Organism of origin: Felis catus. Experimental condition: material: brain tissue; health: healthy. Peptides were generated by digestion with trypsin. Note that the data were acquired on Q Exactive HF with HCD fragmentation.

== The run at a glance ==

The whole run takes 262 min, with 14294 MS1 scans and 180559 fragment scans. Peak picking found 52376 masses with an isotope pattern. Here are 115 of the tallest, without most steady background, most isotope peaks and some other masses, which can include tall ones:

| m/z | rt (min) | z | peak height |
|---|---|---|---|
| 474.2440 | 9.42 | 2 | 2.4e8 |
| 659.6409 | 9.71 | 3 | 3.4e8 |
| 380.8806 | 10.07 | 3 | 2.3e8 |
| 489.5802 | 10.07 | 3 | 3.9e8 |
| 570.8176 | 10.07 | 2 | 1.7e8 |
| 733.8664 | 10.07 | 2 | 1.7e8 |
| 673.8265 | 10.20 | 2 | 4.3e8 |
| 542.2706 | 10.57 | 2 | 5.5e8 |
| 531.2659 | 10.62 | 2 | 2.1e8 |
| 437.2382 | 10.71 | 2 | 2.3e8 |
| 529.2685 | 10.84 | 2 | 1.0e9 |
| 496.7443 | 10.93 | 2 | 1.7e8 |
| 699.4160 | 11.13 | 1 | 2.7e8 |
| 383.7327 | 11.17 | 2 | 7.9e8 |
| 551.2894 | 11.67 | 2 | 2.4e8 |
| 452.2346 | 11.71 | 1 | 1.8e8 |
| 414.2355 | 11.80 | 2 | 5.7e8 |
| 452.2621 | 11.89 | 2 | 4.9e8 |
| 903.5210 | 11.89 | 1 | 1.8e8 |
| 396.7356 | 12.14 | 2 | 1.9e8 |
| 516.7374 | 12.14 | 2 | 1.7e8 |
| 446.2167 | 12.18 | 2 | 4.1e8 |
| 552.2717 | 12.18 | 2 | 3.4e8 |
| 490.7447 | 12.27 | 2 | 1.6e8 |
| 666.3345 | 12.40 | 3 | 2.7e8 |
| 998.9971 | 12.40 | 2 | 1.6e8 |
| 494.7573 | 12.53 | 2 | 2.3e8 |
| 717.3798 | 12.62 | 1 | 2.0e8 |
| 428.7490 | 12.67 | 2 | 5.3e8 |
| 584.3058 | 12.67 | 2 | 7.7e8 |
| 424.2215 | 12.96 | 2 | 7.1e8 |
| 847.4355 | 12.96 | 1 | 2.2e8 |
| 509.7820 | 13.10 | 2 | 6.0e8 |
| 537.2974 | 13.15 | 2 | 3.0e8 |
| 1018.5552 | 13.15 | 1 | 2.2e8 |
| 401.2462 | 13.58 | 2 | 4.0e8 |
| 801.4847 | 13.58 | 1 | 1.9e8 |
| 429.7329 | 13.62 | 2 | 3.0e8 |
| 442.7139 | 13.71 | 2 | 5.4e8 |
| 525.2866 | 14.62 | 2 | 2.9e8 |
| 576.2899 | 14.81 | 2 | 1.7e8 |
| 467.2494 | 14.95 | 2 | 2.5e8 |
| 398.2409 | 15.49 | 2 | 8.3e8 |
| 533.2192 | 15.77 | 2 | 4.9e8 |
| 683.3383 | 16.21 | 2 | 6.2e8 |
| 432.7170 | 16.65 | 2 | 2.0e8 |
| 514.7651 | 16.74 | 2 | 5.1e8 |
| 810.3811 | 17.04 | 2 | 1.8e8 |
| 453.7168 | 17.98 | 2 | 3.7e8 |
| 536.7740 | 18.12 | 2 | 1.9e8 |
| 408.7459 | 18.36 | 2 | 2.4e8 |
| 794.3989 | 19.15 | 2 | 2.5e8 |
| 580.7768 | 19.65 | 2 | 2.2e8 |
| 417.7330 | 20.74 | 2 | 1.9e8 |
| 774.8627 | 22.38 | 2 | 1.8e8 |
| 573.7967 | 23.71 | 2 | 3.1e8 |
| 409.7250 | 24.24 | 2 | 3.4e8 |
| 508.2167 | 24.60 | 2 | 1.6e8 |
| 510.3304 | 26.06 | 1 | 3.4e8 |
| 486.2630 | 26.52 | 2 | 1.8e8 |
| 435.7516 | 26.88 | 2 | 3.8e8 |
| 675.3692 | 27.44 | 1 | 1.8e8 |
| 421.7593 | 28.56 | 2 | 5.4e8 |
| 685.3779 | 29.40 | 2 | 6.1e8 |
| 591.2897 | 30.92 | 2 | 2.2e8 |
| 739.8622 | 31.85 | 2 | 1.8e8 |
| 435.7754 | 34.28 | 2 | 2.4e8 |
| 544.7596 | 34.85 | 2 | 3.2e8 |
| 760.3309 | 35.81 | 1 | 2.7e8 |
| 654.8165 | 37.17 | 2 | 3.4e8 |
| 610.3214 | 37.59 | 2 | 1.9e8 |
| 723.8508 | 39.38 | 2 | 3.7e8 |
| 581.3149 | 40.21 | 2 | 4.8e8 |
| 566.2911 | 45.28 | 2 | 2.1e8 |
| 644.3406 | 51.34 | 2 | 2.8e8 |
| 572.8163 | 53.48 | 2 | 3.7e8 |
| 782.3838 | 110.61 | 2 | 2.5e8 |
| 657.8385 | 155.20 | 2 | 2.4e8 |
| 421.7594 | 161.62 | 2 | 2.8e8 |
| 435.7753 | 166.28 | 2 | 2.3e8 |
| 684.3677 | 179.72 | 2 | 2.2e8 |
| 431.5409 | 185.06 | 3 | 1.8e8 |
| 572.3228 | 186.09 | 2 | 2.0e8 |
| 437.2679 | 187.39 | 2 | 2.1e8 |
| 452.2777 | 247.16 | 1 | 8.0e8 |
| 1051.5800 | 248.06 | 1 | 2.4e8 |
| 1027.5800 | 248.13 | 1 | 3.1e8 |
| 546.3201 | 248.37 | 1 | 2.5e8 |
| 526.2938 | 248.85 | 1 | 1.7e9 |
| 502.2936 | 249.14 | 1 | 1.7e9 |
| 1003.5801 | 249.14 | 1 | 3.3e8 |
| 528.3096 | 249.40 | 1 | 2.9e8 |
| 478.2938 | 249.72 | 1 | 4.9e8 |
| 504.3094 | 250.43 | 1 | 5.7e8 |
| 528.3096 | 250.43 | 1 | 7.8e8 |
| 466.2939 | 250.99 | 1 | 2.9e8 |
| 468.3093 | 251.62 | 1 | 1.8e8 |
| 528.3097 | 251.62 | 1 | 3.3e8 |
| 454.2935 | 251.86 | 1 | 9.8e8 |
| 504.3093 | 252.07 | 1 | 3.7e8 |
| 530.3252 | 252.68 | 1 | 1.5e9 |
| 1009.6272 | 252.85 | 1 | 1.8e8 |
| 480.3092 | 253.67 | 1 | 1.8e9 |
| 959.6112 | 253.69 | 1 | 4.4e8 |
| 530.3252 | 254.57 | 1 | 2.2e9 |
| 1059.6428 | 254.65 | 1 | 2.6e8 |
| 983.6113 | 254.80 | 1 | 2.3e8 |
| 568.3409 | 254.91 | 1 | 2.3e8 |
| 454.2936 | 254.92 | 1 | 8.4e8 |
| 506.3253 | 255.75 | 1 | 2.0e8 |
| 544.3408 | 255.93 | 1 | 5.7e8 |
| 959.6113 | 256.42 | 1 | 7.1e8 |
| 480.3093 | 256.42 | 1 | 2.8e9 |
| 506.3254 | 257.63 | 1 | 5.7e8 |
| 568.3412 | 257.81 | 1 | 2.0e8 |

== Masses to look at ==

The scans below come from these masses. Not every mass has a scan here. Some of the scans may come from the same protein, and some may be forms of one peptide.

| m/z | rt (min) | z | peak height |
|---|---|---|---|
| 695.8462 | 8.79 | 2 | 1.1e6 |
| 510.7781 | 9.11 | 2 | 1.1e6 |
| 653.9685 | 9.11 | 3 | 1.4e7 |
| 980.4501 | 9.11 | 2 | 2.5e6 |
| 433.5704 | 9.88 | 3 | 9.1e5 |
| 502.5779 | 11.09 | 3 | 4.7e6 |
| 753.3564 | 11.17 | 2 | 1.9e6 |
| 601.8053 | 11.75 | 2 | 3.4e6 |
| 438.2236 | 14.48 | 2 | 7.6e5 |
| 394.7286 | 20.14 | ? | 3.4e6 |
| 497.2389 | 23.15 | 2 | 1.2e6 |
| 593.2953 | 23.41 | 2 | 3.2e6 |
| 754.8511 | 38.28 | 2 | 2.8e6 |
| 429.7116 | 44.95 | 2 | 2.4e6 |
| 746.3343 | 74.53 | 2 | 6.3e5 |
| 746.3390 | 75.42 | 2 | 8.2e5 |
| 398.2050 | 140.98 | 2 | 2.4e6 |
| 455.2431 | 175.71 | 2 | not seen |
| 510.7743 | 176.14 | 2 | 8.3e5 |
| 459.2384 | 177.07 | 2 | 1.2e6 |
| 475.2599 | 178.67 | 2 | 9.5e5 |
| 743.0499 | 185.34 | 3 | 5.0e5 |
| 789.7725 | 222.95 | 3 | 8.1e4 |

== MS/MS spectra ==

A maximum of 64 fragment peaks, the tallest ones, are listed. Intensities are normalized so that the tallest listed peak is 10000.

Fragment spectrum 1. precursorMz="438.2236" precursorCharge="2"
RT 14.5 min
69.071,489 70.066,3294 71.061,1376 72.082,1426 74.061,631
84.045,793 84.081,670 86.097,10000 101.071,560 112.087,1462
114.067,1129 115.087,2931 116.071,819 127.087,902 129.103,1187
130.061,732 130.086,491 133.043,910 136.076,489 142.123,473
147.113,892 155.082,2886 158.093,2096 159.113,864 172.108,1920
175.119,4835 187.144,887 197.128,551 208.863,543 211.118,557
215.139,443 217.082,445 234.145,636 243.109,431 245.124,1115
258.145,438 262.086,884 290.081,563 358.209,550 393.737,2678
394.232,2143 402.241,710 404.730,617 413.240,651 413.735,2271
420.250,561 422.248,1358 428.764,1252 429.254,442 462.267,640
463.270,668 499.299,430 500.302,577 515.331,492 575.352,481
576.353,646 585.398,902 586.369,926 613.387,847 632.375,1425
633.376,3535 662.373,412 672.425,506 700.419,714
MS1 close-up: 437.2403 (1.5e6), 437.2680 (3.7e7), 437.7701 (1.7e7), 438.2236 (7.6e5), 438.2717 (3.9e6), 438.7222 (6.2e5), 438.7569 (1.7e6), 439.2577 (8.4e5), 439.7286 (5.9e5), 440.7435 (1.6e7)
Matched peaks: 72.082 = Imm-V, 84.045 = Imm-E-H2O, 86.097 = Imm-L/I, 112.087 = Imm-R-NH3, 133.043 = a(1), 158.093 = y(1)-NH3, 175.119 = y(1), 262.086 = a(2), 290.081 = b(2), 358.209 = y(7)++, 515.331 = y(5), 586.369 = y(6)
Best candidate: C[+57.0215]EALAVGR
Confidence: 99%
From: Ankyrin 2 (ANK2, A0ABI7XZ37)

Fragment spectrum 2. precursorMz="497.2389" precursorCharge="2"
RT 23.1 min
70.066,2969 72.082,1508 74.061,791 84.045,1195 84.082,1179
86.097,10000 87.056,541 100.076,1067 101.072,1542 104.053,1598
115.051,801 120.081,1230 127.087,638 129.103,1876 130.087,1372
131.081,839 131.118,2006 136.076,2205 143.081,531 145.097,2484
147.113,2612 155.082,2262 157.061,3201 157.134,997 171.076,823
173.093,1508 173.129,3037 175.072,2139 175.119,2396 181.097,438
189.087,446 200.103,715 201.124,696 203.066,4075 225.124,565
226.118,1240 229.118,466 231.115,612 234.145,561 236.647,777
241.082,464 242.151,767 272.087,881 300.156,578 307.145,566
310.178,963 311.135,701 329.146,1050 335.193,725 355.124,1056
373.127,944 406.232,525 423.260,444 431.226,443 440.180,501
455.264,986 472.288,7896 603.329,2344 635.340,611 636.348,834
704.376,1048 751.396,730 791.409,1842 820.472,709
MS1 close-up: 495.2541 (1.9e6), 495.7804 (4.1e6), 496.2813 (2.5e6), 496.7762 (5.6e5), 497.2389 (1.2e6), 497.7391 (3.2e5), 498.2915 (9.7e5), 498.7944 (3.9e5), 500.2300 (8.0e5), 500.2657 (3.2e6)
Matched peaks: 70.066 = Imm-P, 74.061 = Imm-T, 86.097 = Imm-L/I, 104.053 = Imm-M, 171.076 = int. ST-H2O, 173.129 = int. SL-CO, 175.072 = a(2), 175.119 = y(1), 189.087 = int. ST, 201.124 = int. SL, 203.066 = b(2), 236.647 = y(4)++, 272.087 = b(3)-H2O, 455.264 = y(4)-NH3, 472.288 = y(4), 603.329 = y(5), 704.376 = y(6), 791.409 = y(7)
Best candidate: SDSTMPSLR
Confidence: 99%
From: Ankyrin 2 (ANK2, A0ABI7XZ37)

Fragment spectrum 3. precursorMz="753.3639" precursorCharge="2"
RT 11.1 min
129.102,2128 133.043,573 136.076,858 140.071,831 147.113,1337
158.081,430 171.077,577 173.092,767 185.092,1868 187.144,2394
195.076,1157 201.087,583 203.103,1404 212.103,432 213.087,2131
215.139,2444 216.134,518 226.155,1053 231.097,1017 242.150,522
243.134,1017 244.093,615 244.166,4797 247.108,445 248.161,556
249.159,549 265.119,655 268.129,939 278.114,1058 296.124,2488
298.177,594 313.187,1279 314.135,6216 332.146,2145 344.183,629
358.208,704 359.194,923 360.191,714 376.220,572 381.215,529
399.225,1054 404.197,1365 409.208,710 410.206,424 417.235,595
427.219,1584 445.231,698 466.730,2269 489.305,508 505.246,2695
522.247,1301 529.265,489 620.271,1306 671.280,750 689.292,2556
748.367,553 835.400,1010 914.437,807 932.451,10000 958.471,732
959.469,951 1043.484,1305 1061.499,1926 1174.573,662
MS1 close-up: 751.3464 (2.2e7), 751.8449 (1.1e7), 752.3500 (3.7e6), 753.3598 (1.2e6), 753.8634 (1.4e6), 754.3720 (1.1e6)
Matched peaks: 129.102 = y(1)-H2O, 133.043 = Imm-C(cam), 147.113 = y(1), 185.092 = int. PS, 187.144 = int. TL-CO, 203.103 = a(2), 213.087 = b(2)-H2O, 215.139 = int. TL, 216.134 = int. SK, 226.155 = y(2)-H2O, 231.097 = b(2), 243.134 = int. LE, 244.166 = y(2), 313.187 = int. PSK, 314.135 = b(3)-H2O, 332.146 = b(3), 344.183 = int. TLE, 404.197 = y(3), 417.235 = a(4), 427.219 = b(4)-H2O, 445.231 = b(4), 466.730 = y(8)++, 505.246 = y(4), 522.247 = y(9)-H2O++, 529.265 = int. PSKDT, 620.271 = y(5), 689.292 = int. PSKDTC[+57.0215], 748.367 = y(6), 835.400 = y(7), 914.437 = y(8)-H2O, 932.451 = y(8), 1043.484 = y(9)-H2O, 1061.499 = y(9), 1174.573 = y(10)
Best candidate: ETTLEPSKDTC[+57.0215]PK
Confidence: 99%
From: Ankyrin 2 (ANK2, A0ABI7XZ37)

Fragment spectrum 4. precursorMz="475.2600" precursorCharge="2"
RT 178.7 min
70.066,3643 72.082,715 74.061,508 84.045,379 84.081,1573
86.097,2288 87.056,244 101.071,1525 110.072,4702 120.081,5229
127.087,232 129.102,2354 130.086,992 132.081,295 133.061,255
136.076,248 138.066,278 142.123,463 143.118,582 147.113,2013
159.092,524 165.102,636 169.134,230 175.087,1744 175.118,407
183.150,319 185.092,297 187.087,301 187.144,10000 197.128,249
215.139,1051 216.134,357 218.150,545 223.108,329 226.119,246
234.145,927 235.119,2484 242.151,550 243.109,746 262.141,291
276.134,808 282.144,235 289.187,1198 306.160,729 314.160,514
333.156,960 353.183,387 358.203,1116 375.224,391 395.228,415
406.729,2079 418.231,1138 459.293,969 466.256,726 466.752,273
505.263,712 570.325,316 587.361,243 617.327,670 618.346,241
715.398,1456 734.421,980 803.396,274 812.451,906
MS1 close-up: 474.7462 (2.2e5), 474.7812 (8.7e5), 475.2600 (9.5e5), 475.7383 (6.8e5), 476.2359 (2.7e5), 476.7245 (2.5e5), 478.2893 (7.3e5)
Matched peaks: 70.066 = Imm-P, 84.081 = Imm-K-NH3, 86.097 = Imm-L/I, 110.072 = Imm-H, 129.102 = y(1)-H2O, 130.086 = y(1)-NH3, 147.113 = y(1), 216.134 = y(2)-H2O, 234.145 = y(2), 235.119 = b(2), 314.160 = b(3)-H2O, 358.203 = y(7)++, 395.228 = int. PPIS, 406.729 = y(8)++, 418.231 = y(4), 466.256 = precursor-H2O++, 505.263 = y(5), 618.346 = y(6), 715.398 = y(7), 812.451 = y(8)
Best candidate: HPPISPSSK
Confidence: 99%
From: Ankyrin 2 (ANK2, A0ABI7XZ37)

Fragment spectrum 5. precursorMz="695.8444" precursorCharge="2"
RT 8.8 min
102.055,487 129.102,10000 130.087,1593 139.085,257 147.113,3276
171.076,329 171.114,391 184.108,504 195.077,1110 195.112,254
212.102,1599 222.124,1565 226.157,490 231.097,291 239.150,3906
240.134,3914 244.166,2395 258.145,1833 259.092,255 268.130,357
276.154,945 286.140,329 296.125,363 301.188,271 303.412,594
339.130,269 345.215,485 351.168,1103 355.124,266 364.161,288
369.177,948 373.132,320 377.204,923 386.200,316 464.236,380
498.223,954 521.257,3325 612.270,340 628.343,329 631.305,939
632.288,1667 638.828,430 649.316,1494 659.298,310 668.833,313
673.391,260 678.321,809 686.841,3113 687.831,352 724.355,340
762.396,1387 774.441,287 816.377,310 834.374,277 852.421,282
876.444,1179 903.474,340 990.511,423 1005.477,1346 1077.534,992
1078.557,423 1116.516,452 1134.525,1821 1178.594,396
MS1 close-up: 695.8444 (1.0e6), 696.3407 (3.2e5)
Matched peaks: 102.055 = Imm-E, 129.102 = y(1)-H2O, 130.087 = y(1)-NH3, 147.113 = y(1), 231.097 = int. TE, 239.150 = b(2)-H2O, 240.134 = b(2)-NH3, 258.145 = y(2)-H2O, 259.092 = int. EE, 276.154 = y(2), 369.177 = b(3)-NH3, 377.204 = y(3), 386.200 = b(3), 464.236 = y(4), 498.223 = b(4)-NH3, 521.257 = y(5), 631.305 = y(6)-H2O, 632.288 = y(6)-NH3, 649.316 = y(6), 686.841 = precursor-H2O++, 762.396 = y(7), 852.421 = b(7)-H2O, 876.444 = y(8), 1005.477 = y(9), 1116.516 = y(10)-H2O, 1134.525 = y(10)
Best candidate: QKEENIQGSTEK
Confidence: 99%
From: Ankyrin 2 (ANK2, A0ABI7XZ37)

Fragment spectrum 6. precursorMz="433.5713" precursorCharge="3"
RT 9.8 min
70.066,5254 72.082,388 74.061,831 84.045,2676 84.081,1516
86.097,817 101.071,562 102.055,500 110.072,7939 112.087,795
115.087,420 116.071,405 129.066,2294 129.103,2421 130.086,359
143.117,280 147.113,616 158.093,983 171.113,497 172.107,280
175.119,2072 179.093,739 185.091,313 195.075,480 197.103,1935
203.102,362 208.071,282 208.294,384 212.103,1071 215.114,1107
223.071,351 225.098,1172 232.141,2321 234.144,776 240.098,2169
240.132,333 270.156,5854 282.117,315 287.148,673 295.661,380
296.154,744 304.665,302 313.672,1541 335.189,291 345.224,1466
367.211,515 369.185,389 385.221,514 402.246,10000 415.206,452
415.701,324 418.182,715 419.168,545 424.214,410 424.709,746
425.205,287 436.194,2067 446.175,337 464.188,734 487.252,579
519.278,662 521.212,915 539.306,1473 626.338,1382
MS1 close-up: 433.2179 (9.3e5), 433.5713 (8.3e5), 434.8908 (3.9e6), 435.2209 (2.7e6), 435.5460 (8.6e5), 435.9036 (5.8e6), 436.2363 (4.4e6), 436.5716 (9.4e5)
Matched peaks: 70.066 = Imm-P, 72.082 = Imm-V, 74.061 = y(1)++, 84.045 = Imm-E-H2O, 84.081 = Imm-K-NH3, 101.071 = Imm-Q, 102.055 = Imm-E, 129.103 = y(1)-H2O, 130.086 = y(1)-NH3, 147.113 = y(1), 203.102 = a(2), 234.144 = y(2), 335.189 = y(3), 487.252 = b(4), 519.278 = y(5)
Best candidate: TEKQPPVSPTSK
Confidence: 90%
From: Ankyrin 2 (ANK2, A0ABI7XZ37)

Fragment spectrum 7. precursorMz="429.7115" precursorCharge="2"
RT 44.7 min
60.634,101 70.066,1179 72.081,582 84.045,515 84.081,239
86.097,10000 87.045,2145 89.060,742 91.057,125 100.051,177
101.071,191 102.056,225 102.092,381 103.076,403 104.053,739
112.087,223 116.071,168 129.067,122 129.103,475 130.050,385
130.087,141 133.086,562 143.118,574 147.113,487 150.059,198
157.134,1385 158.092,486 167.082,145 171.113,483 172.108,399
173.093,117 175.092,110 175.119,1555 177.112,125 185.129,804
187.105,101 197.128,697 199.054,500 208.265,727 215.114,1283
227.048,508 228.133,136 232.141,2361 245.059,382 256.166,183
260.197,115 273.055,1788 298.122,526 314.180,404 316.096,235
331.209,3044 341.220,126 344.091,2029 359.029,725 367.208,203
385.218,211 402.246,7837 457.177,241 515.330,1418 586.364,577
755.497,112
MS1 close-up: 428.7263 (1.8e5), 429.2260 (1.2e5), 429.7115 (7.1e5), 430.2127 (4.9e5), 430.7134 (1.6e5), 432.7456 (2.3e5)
Relative to scan 1, this peptide measures about 17.02 Da lighter. The peaks in common include that scan's y(1), y(5) and y(6). Shifted by that mass: that scan's b(2) to 273.055.
Matched peaks: 72.081 = Imm-V, 84.045 = Imm-E-H2O, 86.097 = Imm-L/I, 102.056 = Imm-E, 112.087 = Imm-R-NH3, 143.118 = int. AV-CO, 157.134 = int. AL-CO, 158.092 = y(1)-NH3, 171.113 = int. AV, 175.119 = y(1), 185.129 = int. AL, 215.114 = y(2)-NH3, 228.133 = int. AVG, 232.141 = y(2), 245.059 = a(2), 256.166 = int. ALA, 273.055 = b(2), 314.180 = y(3)-NH3, 316.096 = a(3), 331.209 = y(3), 341.220 = int. LAVG, 344.091 = b(3), 385.218 = y(4)-NH3, 402.246 = y(4), 457.177 = b(4), 515.330 = y(5), 586.364 = y(6)
Best candidate: C[+39.9949]EALAVGR
Confidence: 75%
Lower-ranked matches: anything else (25%)
From: Ankyrin 2 (ANK2, A0ABI7XZ37), if the peptide is right

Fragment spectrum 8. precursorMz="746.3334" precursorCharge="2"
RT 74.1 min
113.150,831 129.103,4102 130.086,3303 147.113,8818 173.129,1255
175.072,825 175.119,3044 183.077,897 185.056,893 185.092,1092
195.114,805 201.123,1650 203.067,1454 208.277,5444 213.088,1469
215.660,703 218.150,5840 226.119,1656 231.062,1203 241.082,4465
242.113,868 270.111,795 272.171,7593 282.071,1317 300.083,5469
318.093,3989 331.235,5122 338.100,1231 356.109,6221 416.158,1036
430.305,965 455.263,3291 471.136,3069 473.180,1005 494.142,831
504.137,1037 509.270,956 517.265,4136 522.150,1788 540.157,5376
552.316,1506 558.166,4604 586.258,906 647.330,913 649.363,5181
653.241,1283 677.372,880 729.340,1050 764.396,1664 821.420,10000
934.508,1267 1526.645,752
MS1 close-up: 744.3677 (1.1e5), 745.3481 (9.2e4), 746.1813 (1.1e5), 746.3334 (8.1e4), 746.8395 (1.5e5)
Matched peaks: 129.103 = y(1)-H2O, 130.086 = y(1)-NH3, 147.113 = y(1), 175.072 = int. DS-CO, 185.056 = int. DS-H2O, 201.123 = y(2)-NH3, 203.067 = int. DS, 213.088 = a(2), 218.150 = y(2), 231.062 = int. DD, 241.082 = b(2), 300.083 = int. DDS-H2O, 318.093 = int. DDS, 331.235 = y(3), 338.100 = b(3)-H2O, 356.109 = b(3), 430.305 = y(4), 471.136 = b(4), 540.157 = b(5)-H2O, 558.166 = b(5), 653.241 = b(6)-H2O, 677.372 = y(6), 764.396 = y(7), 821.420 = y(8), 934.508 = y(9)
Best candidate: [-17.0265]-QEDDSLGSC[+57.0215]SVLAK
Confidence: 99%
From: Ankyrin 2 (ANK2, A0ABI7XZ37)

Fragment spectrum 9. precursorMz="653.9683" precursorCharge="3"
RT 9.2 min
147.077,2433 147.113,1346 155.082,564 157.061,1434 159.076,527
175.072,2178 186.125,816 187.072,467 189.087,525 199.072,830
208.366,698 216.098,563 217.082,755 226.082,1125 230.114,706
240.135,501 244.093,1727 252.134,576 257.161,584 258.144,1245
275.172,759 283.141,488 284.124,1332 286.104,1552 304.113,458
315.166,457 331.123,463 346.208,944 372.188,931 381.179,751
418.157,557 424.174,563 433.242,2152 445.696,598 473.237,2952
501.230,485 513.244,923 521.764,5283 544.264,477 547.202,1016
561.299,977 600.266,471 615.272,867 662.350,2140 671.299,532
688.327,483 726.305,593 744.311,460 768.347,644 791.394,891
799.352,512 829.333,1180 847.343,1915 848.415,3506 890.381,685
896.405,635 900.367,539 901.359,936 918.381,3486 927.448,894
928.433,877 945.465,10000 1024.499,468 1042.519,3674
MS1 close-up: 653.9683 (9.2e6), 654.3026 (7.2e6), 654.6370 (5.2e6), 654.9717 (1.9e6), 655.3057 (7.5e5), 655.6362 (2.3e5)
Matched peaks: 147.077 = a(2), 147.113 = y(1), 155.082 = int. PG, 157.061 = b(2)-H2O, 159.076 = int. SA, 175.072 = b(2), 186.125 = int. GK, 187.072 = int. EG, 189.087 = int. SE-CO, 199.072 = int. SE-H2O, 216.098 = int. QS, 217.082 = int. SE, 226.082 = int. EN-H2O, 230.114 = int. TQ, 244.093 = int. EN, 252.134 = int. PPG, 257.161 = y(2)-H2O, 258.144 = y(2)-NH3, 275.172 = y(2), 284.124 = int. DAP, 286.104 = b(3)-H2O, 304.113 = b(3), 315.166 = int. EGK, 331.123 = int. SEN, 346.208 = y(3), 372.188 = int. GKDA, 381.179 = int. DAPP, 418.157 = b(4), 424.174 = b(8)++, 433.242 = y(4), 473.237 = y(9)++, 513.244 = y(10)-NH3++, 521.764 = y(10)++, 547.202 = b(5), 561.299 = y(5), 600.266 = int. PGETQS, 662.350 = y(6), 791.394 = y(7), 829.333 = b(8)-H2O, 847.343 = b(8), 848.415 = y(8), 890.381 = a(9), 900.367 = b(9)-H2O, 901.359 = b(9)-NH3, 918.381 = b(9), 927.448 = y(9)-H2O, 928.433 = y(9)-NH3, 945.465 = y(9), 1024.499 = y(10)-H2O, 1042.519 = y(10)
Best candidate: SSENEGKDAPPGETQSAQK
Confidence: 99%
From: Ankyrin 2 (ANK2, A0ABI7XZ37)

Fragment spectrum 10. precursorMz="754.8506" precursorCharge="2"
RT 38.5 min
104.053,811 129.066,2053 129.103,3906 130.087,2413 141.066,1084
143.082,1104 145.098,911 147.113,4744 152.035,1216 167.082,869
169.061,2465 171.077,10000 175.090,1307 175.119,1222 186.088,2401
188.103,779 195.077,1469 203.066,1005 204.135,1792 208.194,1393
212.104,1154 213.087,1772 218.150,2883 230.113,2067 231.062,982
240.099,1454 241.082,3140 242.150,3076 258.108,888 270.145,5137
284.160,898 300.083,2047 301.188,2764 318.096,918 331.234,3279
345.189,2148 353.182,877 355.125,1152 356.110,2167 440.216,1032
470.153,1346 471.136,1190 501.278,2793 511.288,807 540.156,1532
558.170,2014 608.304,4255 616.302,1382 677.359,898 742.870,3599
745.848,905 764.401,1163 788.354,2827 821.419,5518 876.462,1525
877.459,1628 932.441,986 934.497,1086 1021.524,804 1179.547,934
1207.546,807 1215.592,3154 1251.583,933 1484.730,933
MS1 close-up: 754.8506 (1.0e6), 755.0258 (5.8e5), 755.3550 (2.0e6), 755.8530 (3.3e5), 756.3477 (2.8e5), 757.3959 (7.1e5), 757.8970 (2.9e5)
Against scan 8, this peptide measures about 17.03 Da heavier. Recurring here: scan 8's y(1), y(2), y(3), y(6), y(7), y(8) and y(9).
Matched peaks: 129.103 = y(1)-H2O, 130.087 = y(1)-NH3, 147.113 = y(1), 218.150 = y(2), 230.113 = a(2), 240.099 = b(2)-H2O, 241.082 = b(2)-NH3, 258.108 = b(2), 300.083 = int. DDS-H2O, 318.096 = int. DDS, 331.234 = y(3), 355.125 = b(3)-H2O, 356.110 = b(3)-NH3, 470.153 = b(4)-H2O, 471.136 = b(4)-NH3, 558.170 = b(5)-NH3, 677.359 = y(6), 745.848 = precursor-H2O++, 764.401 = y(7), 821.419 = y(8), 934.497 = y(9), 1021.524 = y(10), 1251.583 = y(12)
Best candidate: QEDDSLGSC[+57.0215]SVLAK
Confidence: 99%
From: Ankyrin 2 (ANK2, A0ABI7XZ37)

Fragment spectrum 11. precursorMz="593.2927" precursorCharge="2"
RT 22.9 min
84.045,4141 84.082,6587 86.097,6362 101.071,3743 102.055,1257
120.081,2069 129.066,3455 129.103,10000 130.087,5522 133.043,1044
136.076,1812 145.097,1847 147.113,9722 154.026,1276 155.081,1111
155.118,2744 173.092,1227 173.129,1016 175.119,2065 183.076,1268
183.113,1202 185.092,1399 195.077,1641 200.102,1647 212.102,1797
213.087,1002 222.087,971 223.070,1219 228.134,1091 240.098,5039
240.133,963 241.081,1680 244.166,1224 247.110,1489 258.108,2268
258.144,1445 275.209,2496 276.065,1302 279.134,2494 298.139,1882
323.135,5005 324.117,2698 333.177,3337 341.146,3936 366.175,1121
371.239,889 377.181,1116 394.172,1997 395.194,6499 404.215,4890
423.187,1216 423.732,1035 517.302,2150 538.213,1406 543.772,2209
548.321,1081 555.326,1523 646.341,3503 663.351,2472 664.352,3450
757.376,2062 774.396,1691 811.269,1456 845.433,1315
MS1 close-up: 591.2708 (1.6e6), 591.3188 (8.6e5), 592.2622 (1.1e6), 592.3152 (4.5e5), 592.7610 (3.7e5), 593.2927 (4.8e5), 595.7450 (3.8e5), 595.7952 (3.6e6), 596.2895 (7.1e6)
Matched peaks: 84.045 = a(1), 84.082 = Imm-K-NH3, 86.097 = Imm-L/I, 101.071 = Imm-Q, 102.055 = Imm-E, 129.066 = int. AG, 129.103 = y(1)-H2O, 130.087 = y(1)-NH3, 145.097 = int. TA-CO, 147.113 = y(1), 155.081 = int. TA-H2O, 173.092 = int. TA, 200.102 = int. AQ, 212.102 = a(2), 222.087 = b(2)-H2O, 223.070 = b(2)-NH3, 240.098 = b(2), 258.108 = int. QE, 258.144 = y(2)-H2O, 323.135 = b(3)-H2O, 324.117 = b(3)-NH3, 333.177 = y(3), 341.146 = b(3), 394.172 = b(4)-H2O, 404.215 = y(4), 517.302 = y(5), 646.341 = y(6), 757.376 = y(7)-NH3, 774.396 = y(7), 845.433 = y(8)
Best candidate: [-17.0265]-QQTAQEIAGEK
Confidence: 99%
From: Ankyrin 2 (ANK2, A0ABI7XZ37)

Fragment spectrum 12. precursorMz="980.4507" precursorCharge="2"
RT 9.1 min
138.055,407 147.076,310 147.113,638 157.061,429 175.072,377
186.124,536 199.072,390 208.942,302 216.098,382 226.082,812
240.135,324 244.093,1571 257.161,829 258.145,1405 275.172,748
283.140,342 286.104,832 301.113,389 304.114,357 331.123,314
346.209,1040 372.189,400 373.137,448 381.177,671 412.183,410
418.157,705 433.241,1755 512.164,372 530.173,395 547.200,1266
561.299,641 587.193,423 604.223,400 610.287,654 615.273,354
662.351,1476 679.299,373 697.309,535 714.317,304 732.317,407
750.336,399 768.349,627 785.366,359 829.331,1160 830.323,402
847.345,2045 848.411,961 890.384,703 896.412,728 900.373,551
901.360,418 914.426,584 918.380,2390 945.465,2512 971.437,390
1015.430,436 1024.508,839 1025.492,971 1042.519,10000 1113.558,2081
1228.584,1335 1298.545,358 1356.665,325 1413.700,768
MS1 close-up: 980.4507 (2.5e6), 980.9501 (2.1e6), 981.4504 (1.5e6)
Same neutral mass as scan 9, in a different charge state and at about the same time. Recurring here: scan 9's y(2), y(3), y(4), y(5), y(6), y(8), y(9) and y(10).
Matched peaks: 147.076 = a(2), 147.113 = y(1), 157.061 = b(2)-H2O, 175.072 = b(2), 186.124 = int. GK, 216.098 = int. QS, 226.082 = int. EN-H2O, 244.093 = int. EN, 257.161 = y(2)-H2O, 258.145 = y(2)-NH3, 275.172 = y(2), 286.104 = b(3)-H2O, 301.113 = int. NEG, 304.114 = b(3), 331.123 = int. SEN, 346.209 = y(3), 372.189 = int. GKDA, 373.137 = int. ENE, 381.177 = int. DAPP, 418.157 = b(4), 433.241 = y(4), 530.173 = b(5)-NH3, 547.200 = b(5), 561.299 = y(5), 587.193 = b(6)-NH3, 604.223 = b(6), 610.287 = int. PPGETQ, 662.351 = y(6), 732.317 = b(7), 829.331 = b(8)-H2O, 830.323 = b(8)-NH3, 847.345 = b(8), 848.411 = y(8), 890.384 = a(9), 900.373 = b(9)-H2O, 901.360 = b(9)-NH3, 918.380 = b(9), 945.465 = y(9), 971.437 = precursor-H2O++, 1015.430 = b(10), 1024.508 = y(10)-H2O, 1025.492 = y(10)-NH3, 1042.519 = y(10), 1113.558 = y(11), 1228.584 = y(12), 1298.545 = b(13), 1356.665 = y(13), 1413.700 = y(14)
Best candidate: SSENEGKDAPPGETQSAQK
Confidence: 99%
From: Ankyrin 2 (ANK2, A0ABI7XZ37)

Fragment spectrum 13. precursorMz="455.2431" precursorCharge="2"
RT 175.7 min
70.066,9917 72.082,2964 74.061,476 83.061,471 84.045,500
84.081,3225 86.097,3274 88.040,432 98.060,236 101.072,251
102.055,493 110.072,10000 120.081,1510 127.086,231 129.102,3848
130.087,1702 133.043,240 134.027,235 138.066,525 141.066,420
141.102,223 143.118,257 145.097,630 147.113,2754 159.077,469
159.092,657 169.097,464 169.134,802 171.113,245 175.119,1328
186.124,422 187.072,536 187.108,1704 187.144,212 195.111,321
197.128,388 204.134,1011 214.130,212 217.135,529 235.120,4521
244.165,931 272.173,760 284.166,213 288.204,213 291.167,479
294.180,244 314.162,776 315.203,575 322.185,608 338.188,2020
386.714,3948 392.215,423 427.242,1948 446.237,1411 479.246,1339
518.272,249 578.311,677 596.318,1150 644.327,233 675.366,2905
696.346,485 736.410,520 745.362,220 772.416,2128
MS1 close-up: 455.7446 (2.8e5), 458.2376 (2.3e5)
Matched peaks: 70.066 = Imm-P, 72.082 = Imm-V, 74.061 = Imm-T, 84.081 = Imm-K-NH3, 110.072 = Imm-H, 129.102 = y(1)-H2O, 130.087 = y(1)-NH3, 147.113 = y(1), 169.134 = int. PV-CO, 186.124 = y(2)-H2O, 187.108 = y(2)-NH3, 195.111 = int. PP, 197.128 = int. PV, 204.134 = y(2), 235.120 = b(2), 291.167 = y(3), 294.180 = int. PPV, 314.162 = b(3)-H2O, 338.188 = y(7)++, 386.714 = y(8)++, 392.215 = y(4), 446.237 = precursor-H2O++, 479.246 = y(5), 518.272 = b(5), 578.311 = y(6), 675.366 = y(7), 745.362 = b(8)-H2O, 772.416 = y(8)
Best candidate: HPPVSTSGK
Confidence: 99%
From: Ankyrin 2 (ANK2, A0ABI7XZ37)

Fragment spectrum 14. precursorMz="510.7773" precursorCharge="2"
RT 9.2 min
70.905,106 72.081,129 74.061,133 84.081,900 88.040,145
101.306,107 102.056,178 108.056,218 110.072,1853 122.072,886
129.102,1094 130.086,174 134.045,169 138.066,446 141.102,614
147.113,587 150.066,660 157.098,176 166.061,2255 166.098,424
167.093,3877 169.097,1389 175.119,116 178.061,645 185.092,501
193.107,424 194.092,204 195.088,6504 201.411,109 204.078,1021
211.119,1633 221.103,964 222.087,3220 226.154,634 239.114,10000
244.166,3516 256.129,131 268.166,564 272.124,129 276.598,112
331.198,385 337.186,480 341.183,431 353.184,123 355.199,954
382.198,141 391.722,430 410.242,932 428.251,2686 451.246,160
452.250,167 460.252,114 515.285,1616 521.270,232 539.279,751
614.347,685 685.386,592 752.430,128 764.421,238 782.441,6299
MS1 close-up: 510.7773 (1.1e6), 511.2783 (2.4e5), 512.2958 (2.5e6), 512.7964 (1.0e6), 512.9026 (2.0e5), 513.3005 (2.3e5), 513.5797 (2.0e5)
Matched peaks: 72.081 = Imm-V, 74.061 = a(1), 84.081 = Imm-K-NH3, 110.072 = Imm-H, 129.102 = y(1)-H2O, 130.086 = y(1)-NH3, 141.102 = int. PA-CO, 147.113 = y(1), 157.098 = int. SP-CO, 169.097 = int. PA, 185.092 = int. SP, 211.119 = a(2), 221.103 = b(2)-H2O, 226.154 = y(2)-H2O, 239.114 = b(2), 244.166 = y(2), 268.166 = int. PAV, 272.124 = int. SPS, 331.198 = y(3), 355.199 = int. PAVS, 391.722 = y(8)++, 410.242 = y(4)-H2O, 428.251 = y(4), 451.246 = y(9)-H2O++, 452.250 = int. PAVSP, 460.252 = y(9)++, 515.285 = y(5), 539.279 = int. PAVSPS, 614.347 = y(6), 685.386 = y(7), 764.421 = y(8)-H2O, 782.441 = y(8)
Best candidate: THPAVSPSPK
Confidence: 99%
From: Ankyrin 2 (ANK2, A0ABI7XZ37)

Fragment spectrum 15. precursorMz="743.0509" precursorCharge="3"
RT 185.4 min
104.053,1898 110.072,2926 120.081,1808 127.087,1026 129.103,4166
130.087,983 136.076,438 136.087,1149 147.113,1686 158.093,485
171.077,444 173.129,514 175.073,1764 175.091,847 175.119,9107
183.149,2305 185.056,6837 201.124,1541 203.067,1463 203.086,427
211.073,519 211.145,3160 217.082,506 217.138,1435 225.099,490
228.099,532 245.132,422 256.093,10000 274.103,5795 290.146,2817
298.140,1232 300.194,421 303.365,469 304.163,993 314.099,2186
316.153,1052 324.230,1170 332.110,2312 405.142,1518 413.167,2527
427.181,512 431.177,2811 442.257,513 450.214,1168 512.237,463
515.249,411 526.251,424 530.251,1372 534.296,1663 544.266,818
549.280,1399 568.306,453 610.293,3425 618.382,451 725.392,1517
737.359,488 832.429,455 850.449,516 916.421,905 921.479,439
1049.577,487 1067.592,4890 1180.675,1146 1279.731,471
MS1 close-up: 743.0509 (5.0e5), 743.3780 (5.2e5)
Matched peaks: 104.053 = Imm-M, 110.072 = Imm-H, 129.103 = y(1)-H2O, 130.087 = y(1)-NH3, 147.113 = y(1), 175.073 = a(2), 175.091 = int. AM-CO, 183.149 = int. IP-CO, 185.056 = b(2)-H2O, 201.124 = y(2)-NH3, 203.067 = b(2), 203.086 = int. AM, 211.145 = int. IP, 217.082 = int. DT, 217.138 = int. MI-CO, 225.099 = int. SH, 245.132 = int. MI, 256.093 = b(3)-H2O, 274.103 = b(3), 298.140 = int. DTV-H2O, 300.194 = int. TVV, 314.099 = int. DDT-H2O, 316.153 = int. DTV, 332.110 = int. DDT, 405.142 = b(4), 431.177 = int. DDTV, 442.257 = y(8)++, 534.296 = y(10)++, 549.280 = int. PSHQV, 618.382 = y(6), 737.359 = precursor-NH3+++, 1049.577 = y(10)-H2O, 1067.592 = y(10), 1180.675 = y(11), 1279.731 = y(12)
Best candidate: DSAMIDDTVVIPSHQVSTLAK
Confidence: 90%
From: Ankyrin 2 (ANK2, A0ABI7XZ37)

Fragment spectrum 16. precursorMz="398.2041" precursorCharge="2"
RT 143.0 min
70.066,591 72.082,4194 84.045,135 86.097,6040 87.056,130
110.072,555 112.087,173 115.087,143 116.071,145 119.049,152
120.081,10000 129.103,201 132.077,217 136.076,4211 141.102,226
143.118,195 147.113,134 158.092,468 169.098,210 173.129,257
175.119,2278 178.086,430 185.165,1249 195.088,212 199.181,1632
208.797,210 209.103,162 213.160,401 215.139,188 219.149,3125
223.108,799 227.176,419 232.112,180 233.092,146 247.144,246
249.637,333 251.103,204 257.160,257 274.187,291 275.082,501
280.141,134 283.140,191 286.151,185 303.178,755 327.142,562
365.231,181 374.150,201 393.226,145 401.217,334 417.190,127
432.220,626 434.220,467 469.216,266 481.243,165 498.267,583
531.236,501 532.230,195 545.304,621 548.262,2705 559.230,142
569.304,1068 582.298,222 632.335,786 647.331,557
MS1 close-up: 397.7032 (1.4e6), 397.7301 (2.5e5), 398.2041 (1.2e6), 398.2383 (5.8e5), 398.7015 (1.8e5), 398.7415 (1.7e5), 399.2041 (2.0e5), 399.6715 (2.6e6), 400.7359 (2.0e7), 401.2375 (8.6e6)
Matched peaks: 84.045 = Imm-E-H2O, 86.097 = Imm-L/I, 112.087 = Imm-R-NH3, 136.076 = Imm-Y, 158.092 = y(1)-NH3, 175.119 = y(1), 223.108 = a(2), 233.092 = b(2)-H2O, 251.103 = b(2), 286.151 = y(3)-NH3, 303.178 = y(3), 432.220 = y(4), 545.304 = y(5), 632.335 = y(6)
Best candidate: YSLEGAR
Confidence: 99%
From: Ankyrin 2 (ANK2, A0ABI7XZ37)

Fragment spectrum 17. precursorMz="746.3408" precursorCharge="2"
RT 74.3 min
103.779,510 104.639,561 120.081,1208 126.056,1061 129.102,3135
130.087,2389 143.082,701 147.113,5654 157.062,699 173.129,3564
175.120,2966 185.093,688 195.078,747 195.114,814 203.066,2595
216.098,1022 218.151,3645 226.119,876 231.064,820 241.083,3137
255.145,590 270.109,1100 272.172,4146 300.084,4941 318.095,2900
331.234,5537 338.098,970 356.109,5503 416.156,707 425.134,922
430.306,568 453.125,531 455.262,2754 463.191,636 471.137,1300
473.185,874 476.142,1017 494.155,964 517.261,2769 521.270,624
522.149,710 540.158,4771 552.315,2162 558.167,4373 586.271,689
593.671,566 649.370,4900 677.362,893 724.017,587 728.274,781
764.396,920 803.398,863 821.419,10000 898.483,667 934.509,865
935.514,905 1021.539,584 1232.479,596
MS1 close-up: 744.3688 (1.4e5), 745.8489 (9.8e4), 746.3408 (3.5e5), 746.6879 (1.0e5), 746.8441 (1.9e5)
The same precursor as scan 8 and at about the same time. Recurring here: scan 8's y(1), y(2), y(3), y(4), y(6), y(7), y(8) and y(9).
Matched peaks: 129.102 = y(1)-H2O, 130.087 = y(1)-NH3, 147.113 = y(1), 203.066 = int. DS, 218.151 = y(2), 231.064 = int. DD, 241.083 = b(2), 300.084 = int. DDS-H2O, 318.095 = int. DDS, 331.234 = y(3), 338.098 = b(3)-H2O, 356.109 = b(3), 430.306 = y(4), 453.125 = b(4)-H2O, 471.137 = b(4), 540.158 = b(5)-H2O, 558.167 = b(5), 677.362 = y(6), 728.274 = b(7), 764.396 = y(7), 803.398 = y(8)-H2O, 821.419 = y(8), 934.509 = y(9), 935.514 = y(9) isotope, 1021.539 = y(10)
Best candidate: [-17.0265]-QEDDSLGSC[+57.0215]SVLAK
Confidence: 99%
From: Ankyrin 2 (ANK2, A0ABI7XZ37)

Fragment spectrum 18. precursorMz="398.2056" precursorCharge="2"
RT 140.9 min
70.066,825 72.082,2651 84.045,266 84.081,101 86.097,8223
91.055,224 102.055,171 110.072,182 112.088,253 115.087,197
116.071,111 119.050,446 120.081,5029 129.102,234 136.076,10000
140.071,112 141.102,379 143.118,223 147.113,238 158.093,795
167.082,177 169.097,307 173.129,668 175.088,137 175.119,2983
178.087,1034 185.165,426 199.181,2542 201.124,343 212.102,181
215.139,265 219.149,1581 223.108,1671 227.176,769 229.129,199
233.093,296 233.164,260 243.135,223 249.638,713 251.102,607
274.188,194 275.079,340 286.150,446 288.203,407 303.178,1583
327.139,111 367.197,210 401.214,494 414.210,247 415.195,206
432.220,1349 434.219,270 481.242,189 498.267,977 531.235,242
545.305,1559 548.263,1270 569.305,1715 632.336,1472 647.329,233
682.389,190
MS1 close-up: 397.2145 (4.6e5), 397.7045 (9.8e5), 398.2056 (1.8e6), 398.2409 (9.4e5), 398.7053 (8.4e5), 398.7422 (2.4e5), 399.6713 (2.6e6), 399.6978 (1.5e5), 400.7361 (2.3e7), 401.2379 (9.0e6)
The same precursor as scan 16, but 2 min earlier. The peaks in common include that scan's b(2), y(1), y(3), y(4), y(5) and y(6).
Matched peaks: 84.045 = Imm-E-H2O, 86.097 = Imm-L/I, 102.055 = Imm-E, 112.088 = Imm-R-NH3, 136.076 = Imm-Y, 158.093 = y(1)-NH3, 173.129 = int. SL-CO, 175.119 = y(1), 201.124 = int. SL, 215.139 = int. LE-CO, 223.108 = a(2), 229.129 = y(2)-NH3, 233.093 = b(2)-H2O, 243.135 = int. LE, 251.102 = b(2), 286.150 = y(3)-NH3, 303.178 = y(3), 414.210 = y(4)-H2O, 415.195 = y(4)-NH3, 432.220 = y(4), 545.305 = y(5), 632.336 = y(6)
Best candidate: YSLEGAR
Confidence: 99%
From: Ankyrin 2 (ANK2, A0ABI7XZ37)

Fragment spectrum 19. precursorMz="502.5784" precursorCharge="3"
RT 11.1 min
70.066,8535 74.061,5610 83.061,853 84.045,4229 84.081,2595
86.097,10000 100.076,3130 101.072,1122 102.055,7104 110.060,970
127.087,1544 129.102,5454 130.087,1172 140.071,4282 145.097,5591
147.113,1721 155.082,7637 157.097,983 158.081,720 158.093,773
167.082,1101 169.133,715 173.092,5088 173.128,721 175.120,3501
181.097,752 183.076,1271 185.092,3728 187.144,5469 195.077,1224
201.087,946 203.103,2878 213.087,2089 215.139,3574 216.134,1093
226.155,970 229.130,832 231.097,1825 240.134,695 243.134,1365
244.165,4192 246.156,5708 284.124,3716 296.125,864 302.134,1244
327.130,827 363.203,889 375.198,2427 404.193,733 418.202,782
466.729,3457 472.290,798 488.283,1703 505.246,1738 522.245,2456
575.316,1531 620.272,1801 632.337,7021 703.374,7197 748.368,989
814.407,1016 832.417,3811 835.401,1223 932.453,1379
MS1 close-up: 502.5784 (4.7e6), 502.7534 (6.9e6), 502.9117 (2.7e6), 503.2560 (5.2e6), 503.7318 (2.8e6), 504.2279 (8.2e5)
The same neutral mass as scan 3, at another charge and at about the same time. Recurring here: that scan's y(2), y(3), y(4), y(5), y(6), y(7), y(8) and y(8)++.
Matched peaks: 70.066 = Imm-P, 74.061 = y(1)++, 84.045 = Imm-E-H2O, 84.081 = Imm-K-NH3, 86.097 = Imm-L/I, 102.055 = a(1), 129.102 = y(1)-H2O, 130.087 = y(1)-NH3, 147.113 = y(1), 203.103 = a(2), 213.087 = b(2)-H2O, 226.155 = y(2)-H2O, 231.097 = b(2), 244.165 = y(2), 404.193 = y(3), 418.202 = y(7)++, 466.729 = y(8)++, 505.246 = y(4), 522.245 = y(9)-H2O++, 620.272 = y(5), 748.368 = y(6), 835.401 = y(7), 932.453 = y(8)
Best candidate: ETTLEPSKDTC[+57.0215]PK
Confidence: 99%
From: Ankyrin 2 (ANK2, A0ABI7XZ37)
Probably co-isolated: ATEAGSLEAR [z=2] - 173.092 = b(2), 175.120 = y(1), 246.156 = y(2), 302.134 = b(3), 375.198 = y(3), 488.283 = y(4), 575.316 = y(5), 632.337 = y(6), 703.374 = y(7), 832.417 = y(8)

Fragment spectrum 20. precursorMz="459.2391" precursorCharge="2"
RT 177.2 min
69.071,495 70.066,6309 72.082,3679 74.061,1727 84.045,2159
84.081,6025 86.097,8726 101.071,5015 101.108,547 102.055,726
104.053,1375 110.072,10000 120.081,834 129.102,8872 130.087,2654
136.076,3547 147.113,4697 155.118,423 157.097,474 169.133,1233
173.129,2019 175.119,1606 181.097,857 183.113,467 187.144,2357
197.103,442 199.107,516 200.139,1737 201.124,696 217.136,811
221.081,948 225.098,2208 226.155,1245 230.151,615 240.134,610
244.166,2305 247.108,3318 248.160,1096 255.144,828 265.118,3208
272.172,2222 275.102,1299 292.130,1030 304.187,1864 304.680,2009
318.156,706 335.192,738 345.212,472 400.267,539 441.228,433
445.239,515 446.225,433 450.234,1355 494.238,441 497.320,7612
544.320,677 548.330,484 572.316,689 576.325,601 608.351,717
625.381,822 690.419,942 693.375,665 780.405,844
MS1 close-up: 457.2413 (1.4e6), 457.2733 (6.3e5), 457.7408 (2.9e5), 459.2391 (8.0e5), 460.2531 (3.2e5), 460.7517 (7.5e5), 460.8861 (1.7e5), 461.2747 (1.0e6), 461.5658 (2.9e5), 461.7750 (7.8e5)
Matched peaks: 74.061 = Imm-T, 84.081 = Imm-K-NH3, 86.097 = Imm-L/I, 101.108 = Imm-K, 110.072 = Imm-H, 129.102 = y(1)-H2O, 130.087 = y(1)-NH3, 147.113 = y(1), 197.103 = a(2), 225.098 = b(2), 230.151 = y(2)-H2O, 248.160 = y(2), 335.192 = y(3), 450.234 = precursor-H2O++, 494.238 = b(5)-H2O, 693.375 = y(7), 780.405 = y(8)
Best candidate: HSSLSASTK
Confidence: 99%
From: Ankyrin 2 (ANK2, A0ABI7XZ37)

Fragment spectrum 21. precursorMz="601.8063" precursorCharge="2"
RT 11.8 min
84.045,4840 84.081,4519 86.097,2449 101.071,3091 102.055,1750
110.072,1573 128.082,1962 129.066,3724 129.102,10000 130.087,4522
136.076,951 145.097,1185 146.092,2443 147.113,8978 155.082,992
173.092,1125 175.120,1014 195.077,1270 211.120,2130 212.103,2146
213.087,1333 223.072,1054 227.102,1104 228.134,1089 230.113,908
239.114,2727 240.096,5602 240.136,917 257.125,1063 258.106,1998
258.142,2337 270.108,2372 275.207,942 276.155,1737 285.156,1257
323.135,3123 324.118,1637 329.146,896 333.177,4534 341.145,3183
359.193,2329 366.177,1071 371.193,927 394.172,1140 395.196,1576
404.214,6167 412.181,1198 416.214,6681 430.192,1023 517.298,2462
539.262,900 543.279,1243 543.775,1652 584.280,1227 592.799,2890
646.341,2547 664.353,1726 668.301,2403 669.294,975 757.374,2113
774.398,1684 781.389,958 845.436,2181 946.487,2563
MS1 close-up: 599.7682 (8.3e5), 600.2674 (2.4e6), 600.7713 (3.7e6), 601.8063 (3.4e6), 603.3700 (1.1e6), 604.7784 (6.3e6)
Relative to scan 11, this peptide measures about 17.03 Da heavier. Recurring here: that scan's y(1), y(3), y(4), y(5), y(6), y(7) and y(8). Moved by the same mass: scan 11's b(2) to 257.125.
Matched peaks: 84.045 = Imm-E-H2O, 84.081 = Imm-K-NH3, 86.097 = Imm-L/I, 101.071 = a(1), 102.055 = Imm-E, 129.066 = int. AG, 129.102 = y(1)-H2O, 130.087 = y(1)-NH3, 145.097 = int. TA-CO, 147.113 = y(1), 155.082 = int. TA-H2O, 173.092 = int. TA, 212.103 = int. QT-H2O, 230.113 = int. QT, 239.114 = b(2)-H2O, 240.096 = b(2)-NH3, 257.125 = b(2), 258.142 = y(2)-H2O, 276.155 = y(2), 329.146 = int. AQE, 333.177 = y(3), 341.145 = b(3)-NH3, 371.193 = int. QEI, 404.214 = y(4), 412.181 = b(4)-NH3, 430.192 = int. TAQE, 517.298 = y(5), 539.262 = b(5)-H2O, 592.799 = precursor-H2O++, 646.341 = y(6), 668.301 = b(6)-H2O, 757.374 = y(7)-NH3, 774.398 = y(7), 781.389 = b(7)-H2O, 845.436 = y(8), 946.487 = y(9)
Best candidate: QQTAQEIAGEK
Confidence: 99%
From: Ankyrin 2 (ANK2, A0ABI7XZ37)

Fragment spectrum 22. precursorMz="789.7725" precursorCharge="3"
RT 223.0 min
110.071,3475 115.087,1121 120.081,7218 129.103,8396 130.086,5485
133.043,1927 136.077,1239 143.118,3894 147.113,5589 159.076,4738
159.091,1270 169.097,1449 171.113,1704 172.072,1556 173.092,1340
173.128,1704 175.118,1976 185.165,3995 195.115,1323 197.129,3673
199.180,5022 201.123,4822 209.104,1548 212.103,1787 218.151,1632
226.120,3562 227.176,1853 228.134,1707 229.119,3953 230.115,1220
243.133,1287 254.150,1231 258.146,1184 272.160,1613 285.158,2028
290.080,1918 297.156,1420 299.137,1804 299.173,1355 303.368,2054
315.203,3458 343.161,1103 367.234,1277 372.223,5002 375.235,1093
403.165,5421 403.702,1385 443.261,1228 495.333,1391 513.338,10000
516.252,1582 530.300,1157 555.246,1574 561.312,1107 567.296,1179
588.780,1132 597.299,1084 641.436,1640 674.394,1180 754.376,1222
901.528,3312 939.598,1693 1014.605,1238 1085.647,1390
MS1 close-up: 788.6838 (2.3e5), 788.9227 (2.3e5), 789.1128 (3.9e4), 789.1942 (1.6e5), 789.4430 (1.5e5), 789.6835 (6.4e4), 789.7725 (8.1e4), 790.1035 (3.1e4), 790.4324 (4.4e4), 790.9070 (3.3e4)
Matched peaks: 159.091 = Imm-W, 175.118 = y(1), 201.123 = a(2), 229.119 = b(2), 272.160 = y(4)-H2O++, 343.161 = b(3), 375.235 = y(3), 561.312 = y(4), 674.394 = y(5), 754.376 = b(7), 901.528 = y(7), 1014.605 = y(8), 1085.647 = y(9)
Best candidate: VENPNSLLEQSAALLNLWVTR
Confidence: 95%
From: a variant or close relative of Ankyrin 2 (ANK2, A0ABI7XZ37)

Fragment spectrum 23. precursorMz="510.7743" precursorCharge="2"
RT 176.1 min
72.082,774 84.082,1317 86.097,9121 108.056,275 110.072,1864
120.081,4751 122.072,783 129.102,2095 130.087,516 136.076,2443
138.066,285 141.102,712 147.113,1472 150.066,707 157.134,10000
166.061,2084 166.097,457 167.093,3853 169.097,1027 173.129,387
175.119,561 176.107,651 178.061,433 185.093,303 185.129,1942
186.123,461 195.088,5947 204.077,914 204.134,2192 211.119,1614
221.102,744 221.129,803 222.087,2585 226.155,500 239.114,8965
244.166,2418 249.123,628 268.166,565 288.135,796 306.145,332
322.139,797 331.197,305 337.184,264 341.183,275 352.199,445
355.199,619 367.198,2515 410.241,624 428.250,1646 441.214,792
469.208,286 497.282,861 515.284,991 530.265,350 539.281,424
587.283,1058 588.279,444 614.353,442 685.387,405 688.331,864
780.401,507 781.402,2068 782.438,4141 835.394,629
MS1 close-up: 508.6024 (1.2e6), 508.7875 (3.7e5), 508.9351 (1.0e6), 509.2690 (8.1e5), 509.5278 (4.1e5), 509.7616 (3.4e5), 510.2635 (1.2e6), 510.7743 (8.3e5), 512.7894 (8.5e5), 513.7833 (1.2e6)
Same precursor as scan 14, but 167 min later. Recurring here: that scan's y(1), y(2), y(3), y(4), y(5), y(6), y(7) and y(8).
Matched peaks: 72.082 = Imm-V, 84.082 = Imm-K-NH3, 110.072 = Imm-H, 129.102 = y(1)-H2O, 130.087 = y(1)-NH3, 147.113 = y(1), 211.119 = a(2), 221.102 = b(2)-H2O, 226.155 = y(2)-H2O, 239.114 = b(2), 244.166 = y(2), 268.166 = int. PAV, 331.197 = y(3), 355.199 = int. PAVS, 410.241 = y(4)-H2O, 428.250 = y(4), 515.284 = y(5), 539.281 = int. PAVSPS, 614.353 = y(6), 685.387 = y(7), 782.438 = y(8)
Best candidate: THPAVSPSPK
Confidence: 99%
From: Ankyrin 2 (ANK2, A0ABI7XZ37)

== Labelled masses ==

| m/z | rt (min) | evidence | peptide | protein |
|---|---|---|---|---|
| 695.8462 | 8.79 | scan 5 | QKEENIQGSTEK | ANK2 |
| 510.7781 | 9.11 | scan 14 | THPAVSPSPK | ANK2 |
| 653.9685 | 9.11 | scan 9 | SSENEGKDAPPGETQSAQK | ANK2 |
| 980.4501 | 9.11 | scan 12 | SSENEGKDAPPGETQSAQK | ANK2 |
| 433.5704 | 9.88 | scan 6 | TEKQPPVSPTSK | ANK2 |
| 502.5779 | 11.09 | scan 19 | ETTLEPSKDTC[+57.0215]PK | ANK2 |
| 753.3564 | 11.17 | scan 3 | ETTLEPSKDTC[+57.0215]PK | ANK2 |
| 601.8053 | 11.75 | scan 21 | QQTAQEIAGEK | ANK2 |
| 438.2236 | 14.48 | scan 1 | C[+57.0215]EALAVGR | ANK2 |
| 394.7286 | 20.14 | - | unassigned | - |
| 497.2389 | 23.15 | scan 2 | SDSTMPSLR | ANK2 |
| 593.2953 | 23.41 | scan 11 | [-17.0265]-QQTAQEIAGEK | ANK2 |
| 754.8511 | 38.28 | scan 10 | QEDDSLGSC[+57.0215]SVLAK | ANK2 |
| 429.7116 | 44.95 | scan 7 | C[+39.9949]EALAVGR (uncertain) | ANK2, if the peptide is right |
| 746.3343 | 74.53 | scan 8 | [-17.0265]-QEDDSLGSC[+57.0215]SVLAK | ANK2 |
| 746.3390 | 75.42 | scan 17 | [-17.0265]-QEDDSLGSC[+57.0215]SVLAK | ANK2 |
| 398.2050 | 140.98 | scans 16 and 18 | YSLEGAR | ANK2 |
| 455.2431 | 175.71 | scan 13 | HPPVSTSGK | ANK2 |
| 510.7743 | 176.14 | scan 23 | THPAVSPSPK | ANK2 |
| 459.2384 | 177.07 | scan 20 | HSSLSASTK | ANK2 |
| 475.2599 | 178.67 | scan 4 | HPPISPSSK | ANK2 |
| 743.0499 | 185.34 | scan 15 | DSAMIDDTVVIPSHQVSTLAK | ANK2 |
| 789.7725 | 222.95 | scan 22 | VENPNSLLEQSAALLNLWVTR | a variant or close relative of ANK2 |

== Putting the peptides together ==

- Scans 1, 2, 3, 4, 5, 6, 8, 9, 10, 11, 12, 13, 14, 15, 16, 17, 18, 19, 20, 21, 22 and 23: 15 peptides of Ankyrin 2 (ANK2, A0ABI7XZ37) or of its close relatives. Scan 7 may belong here too.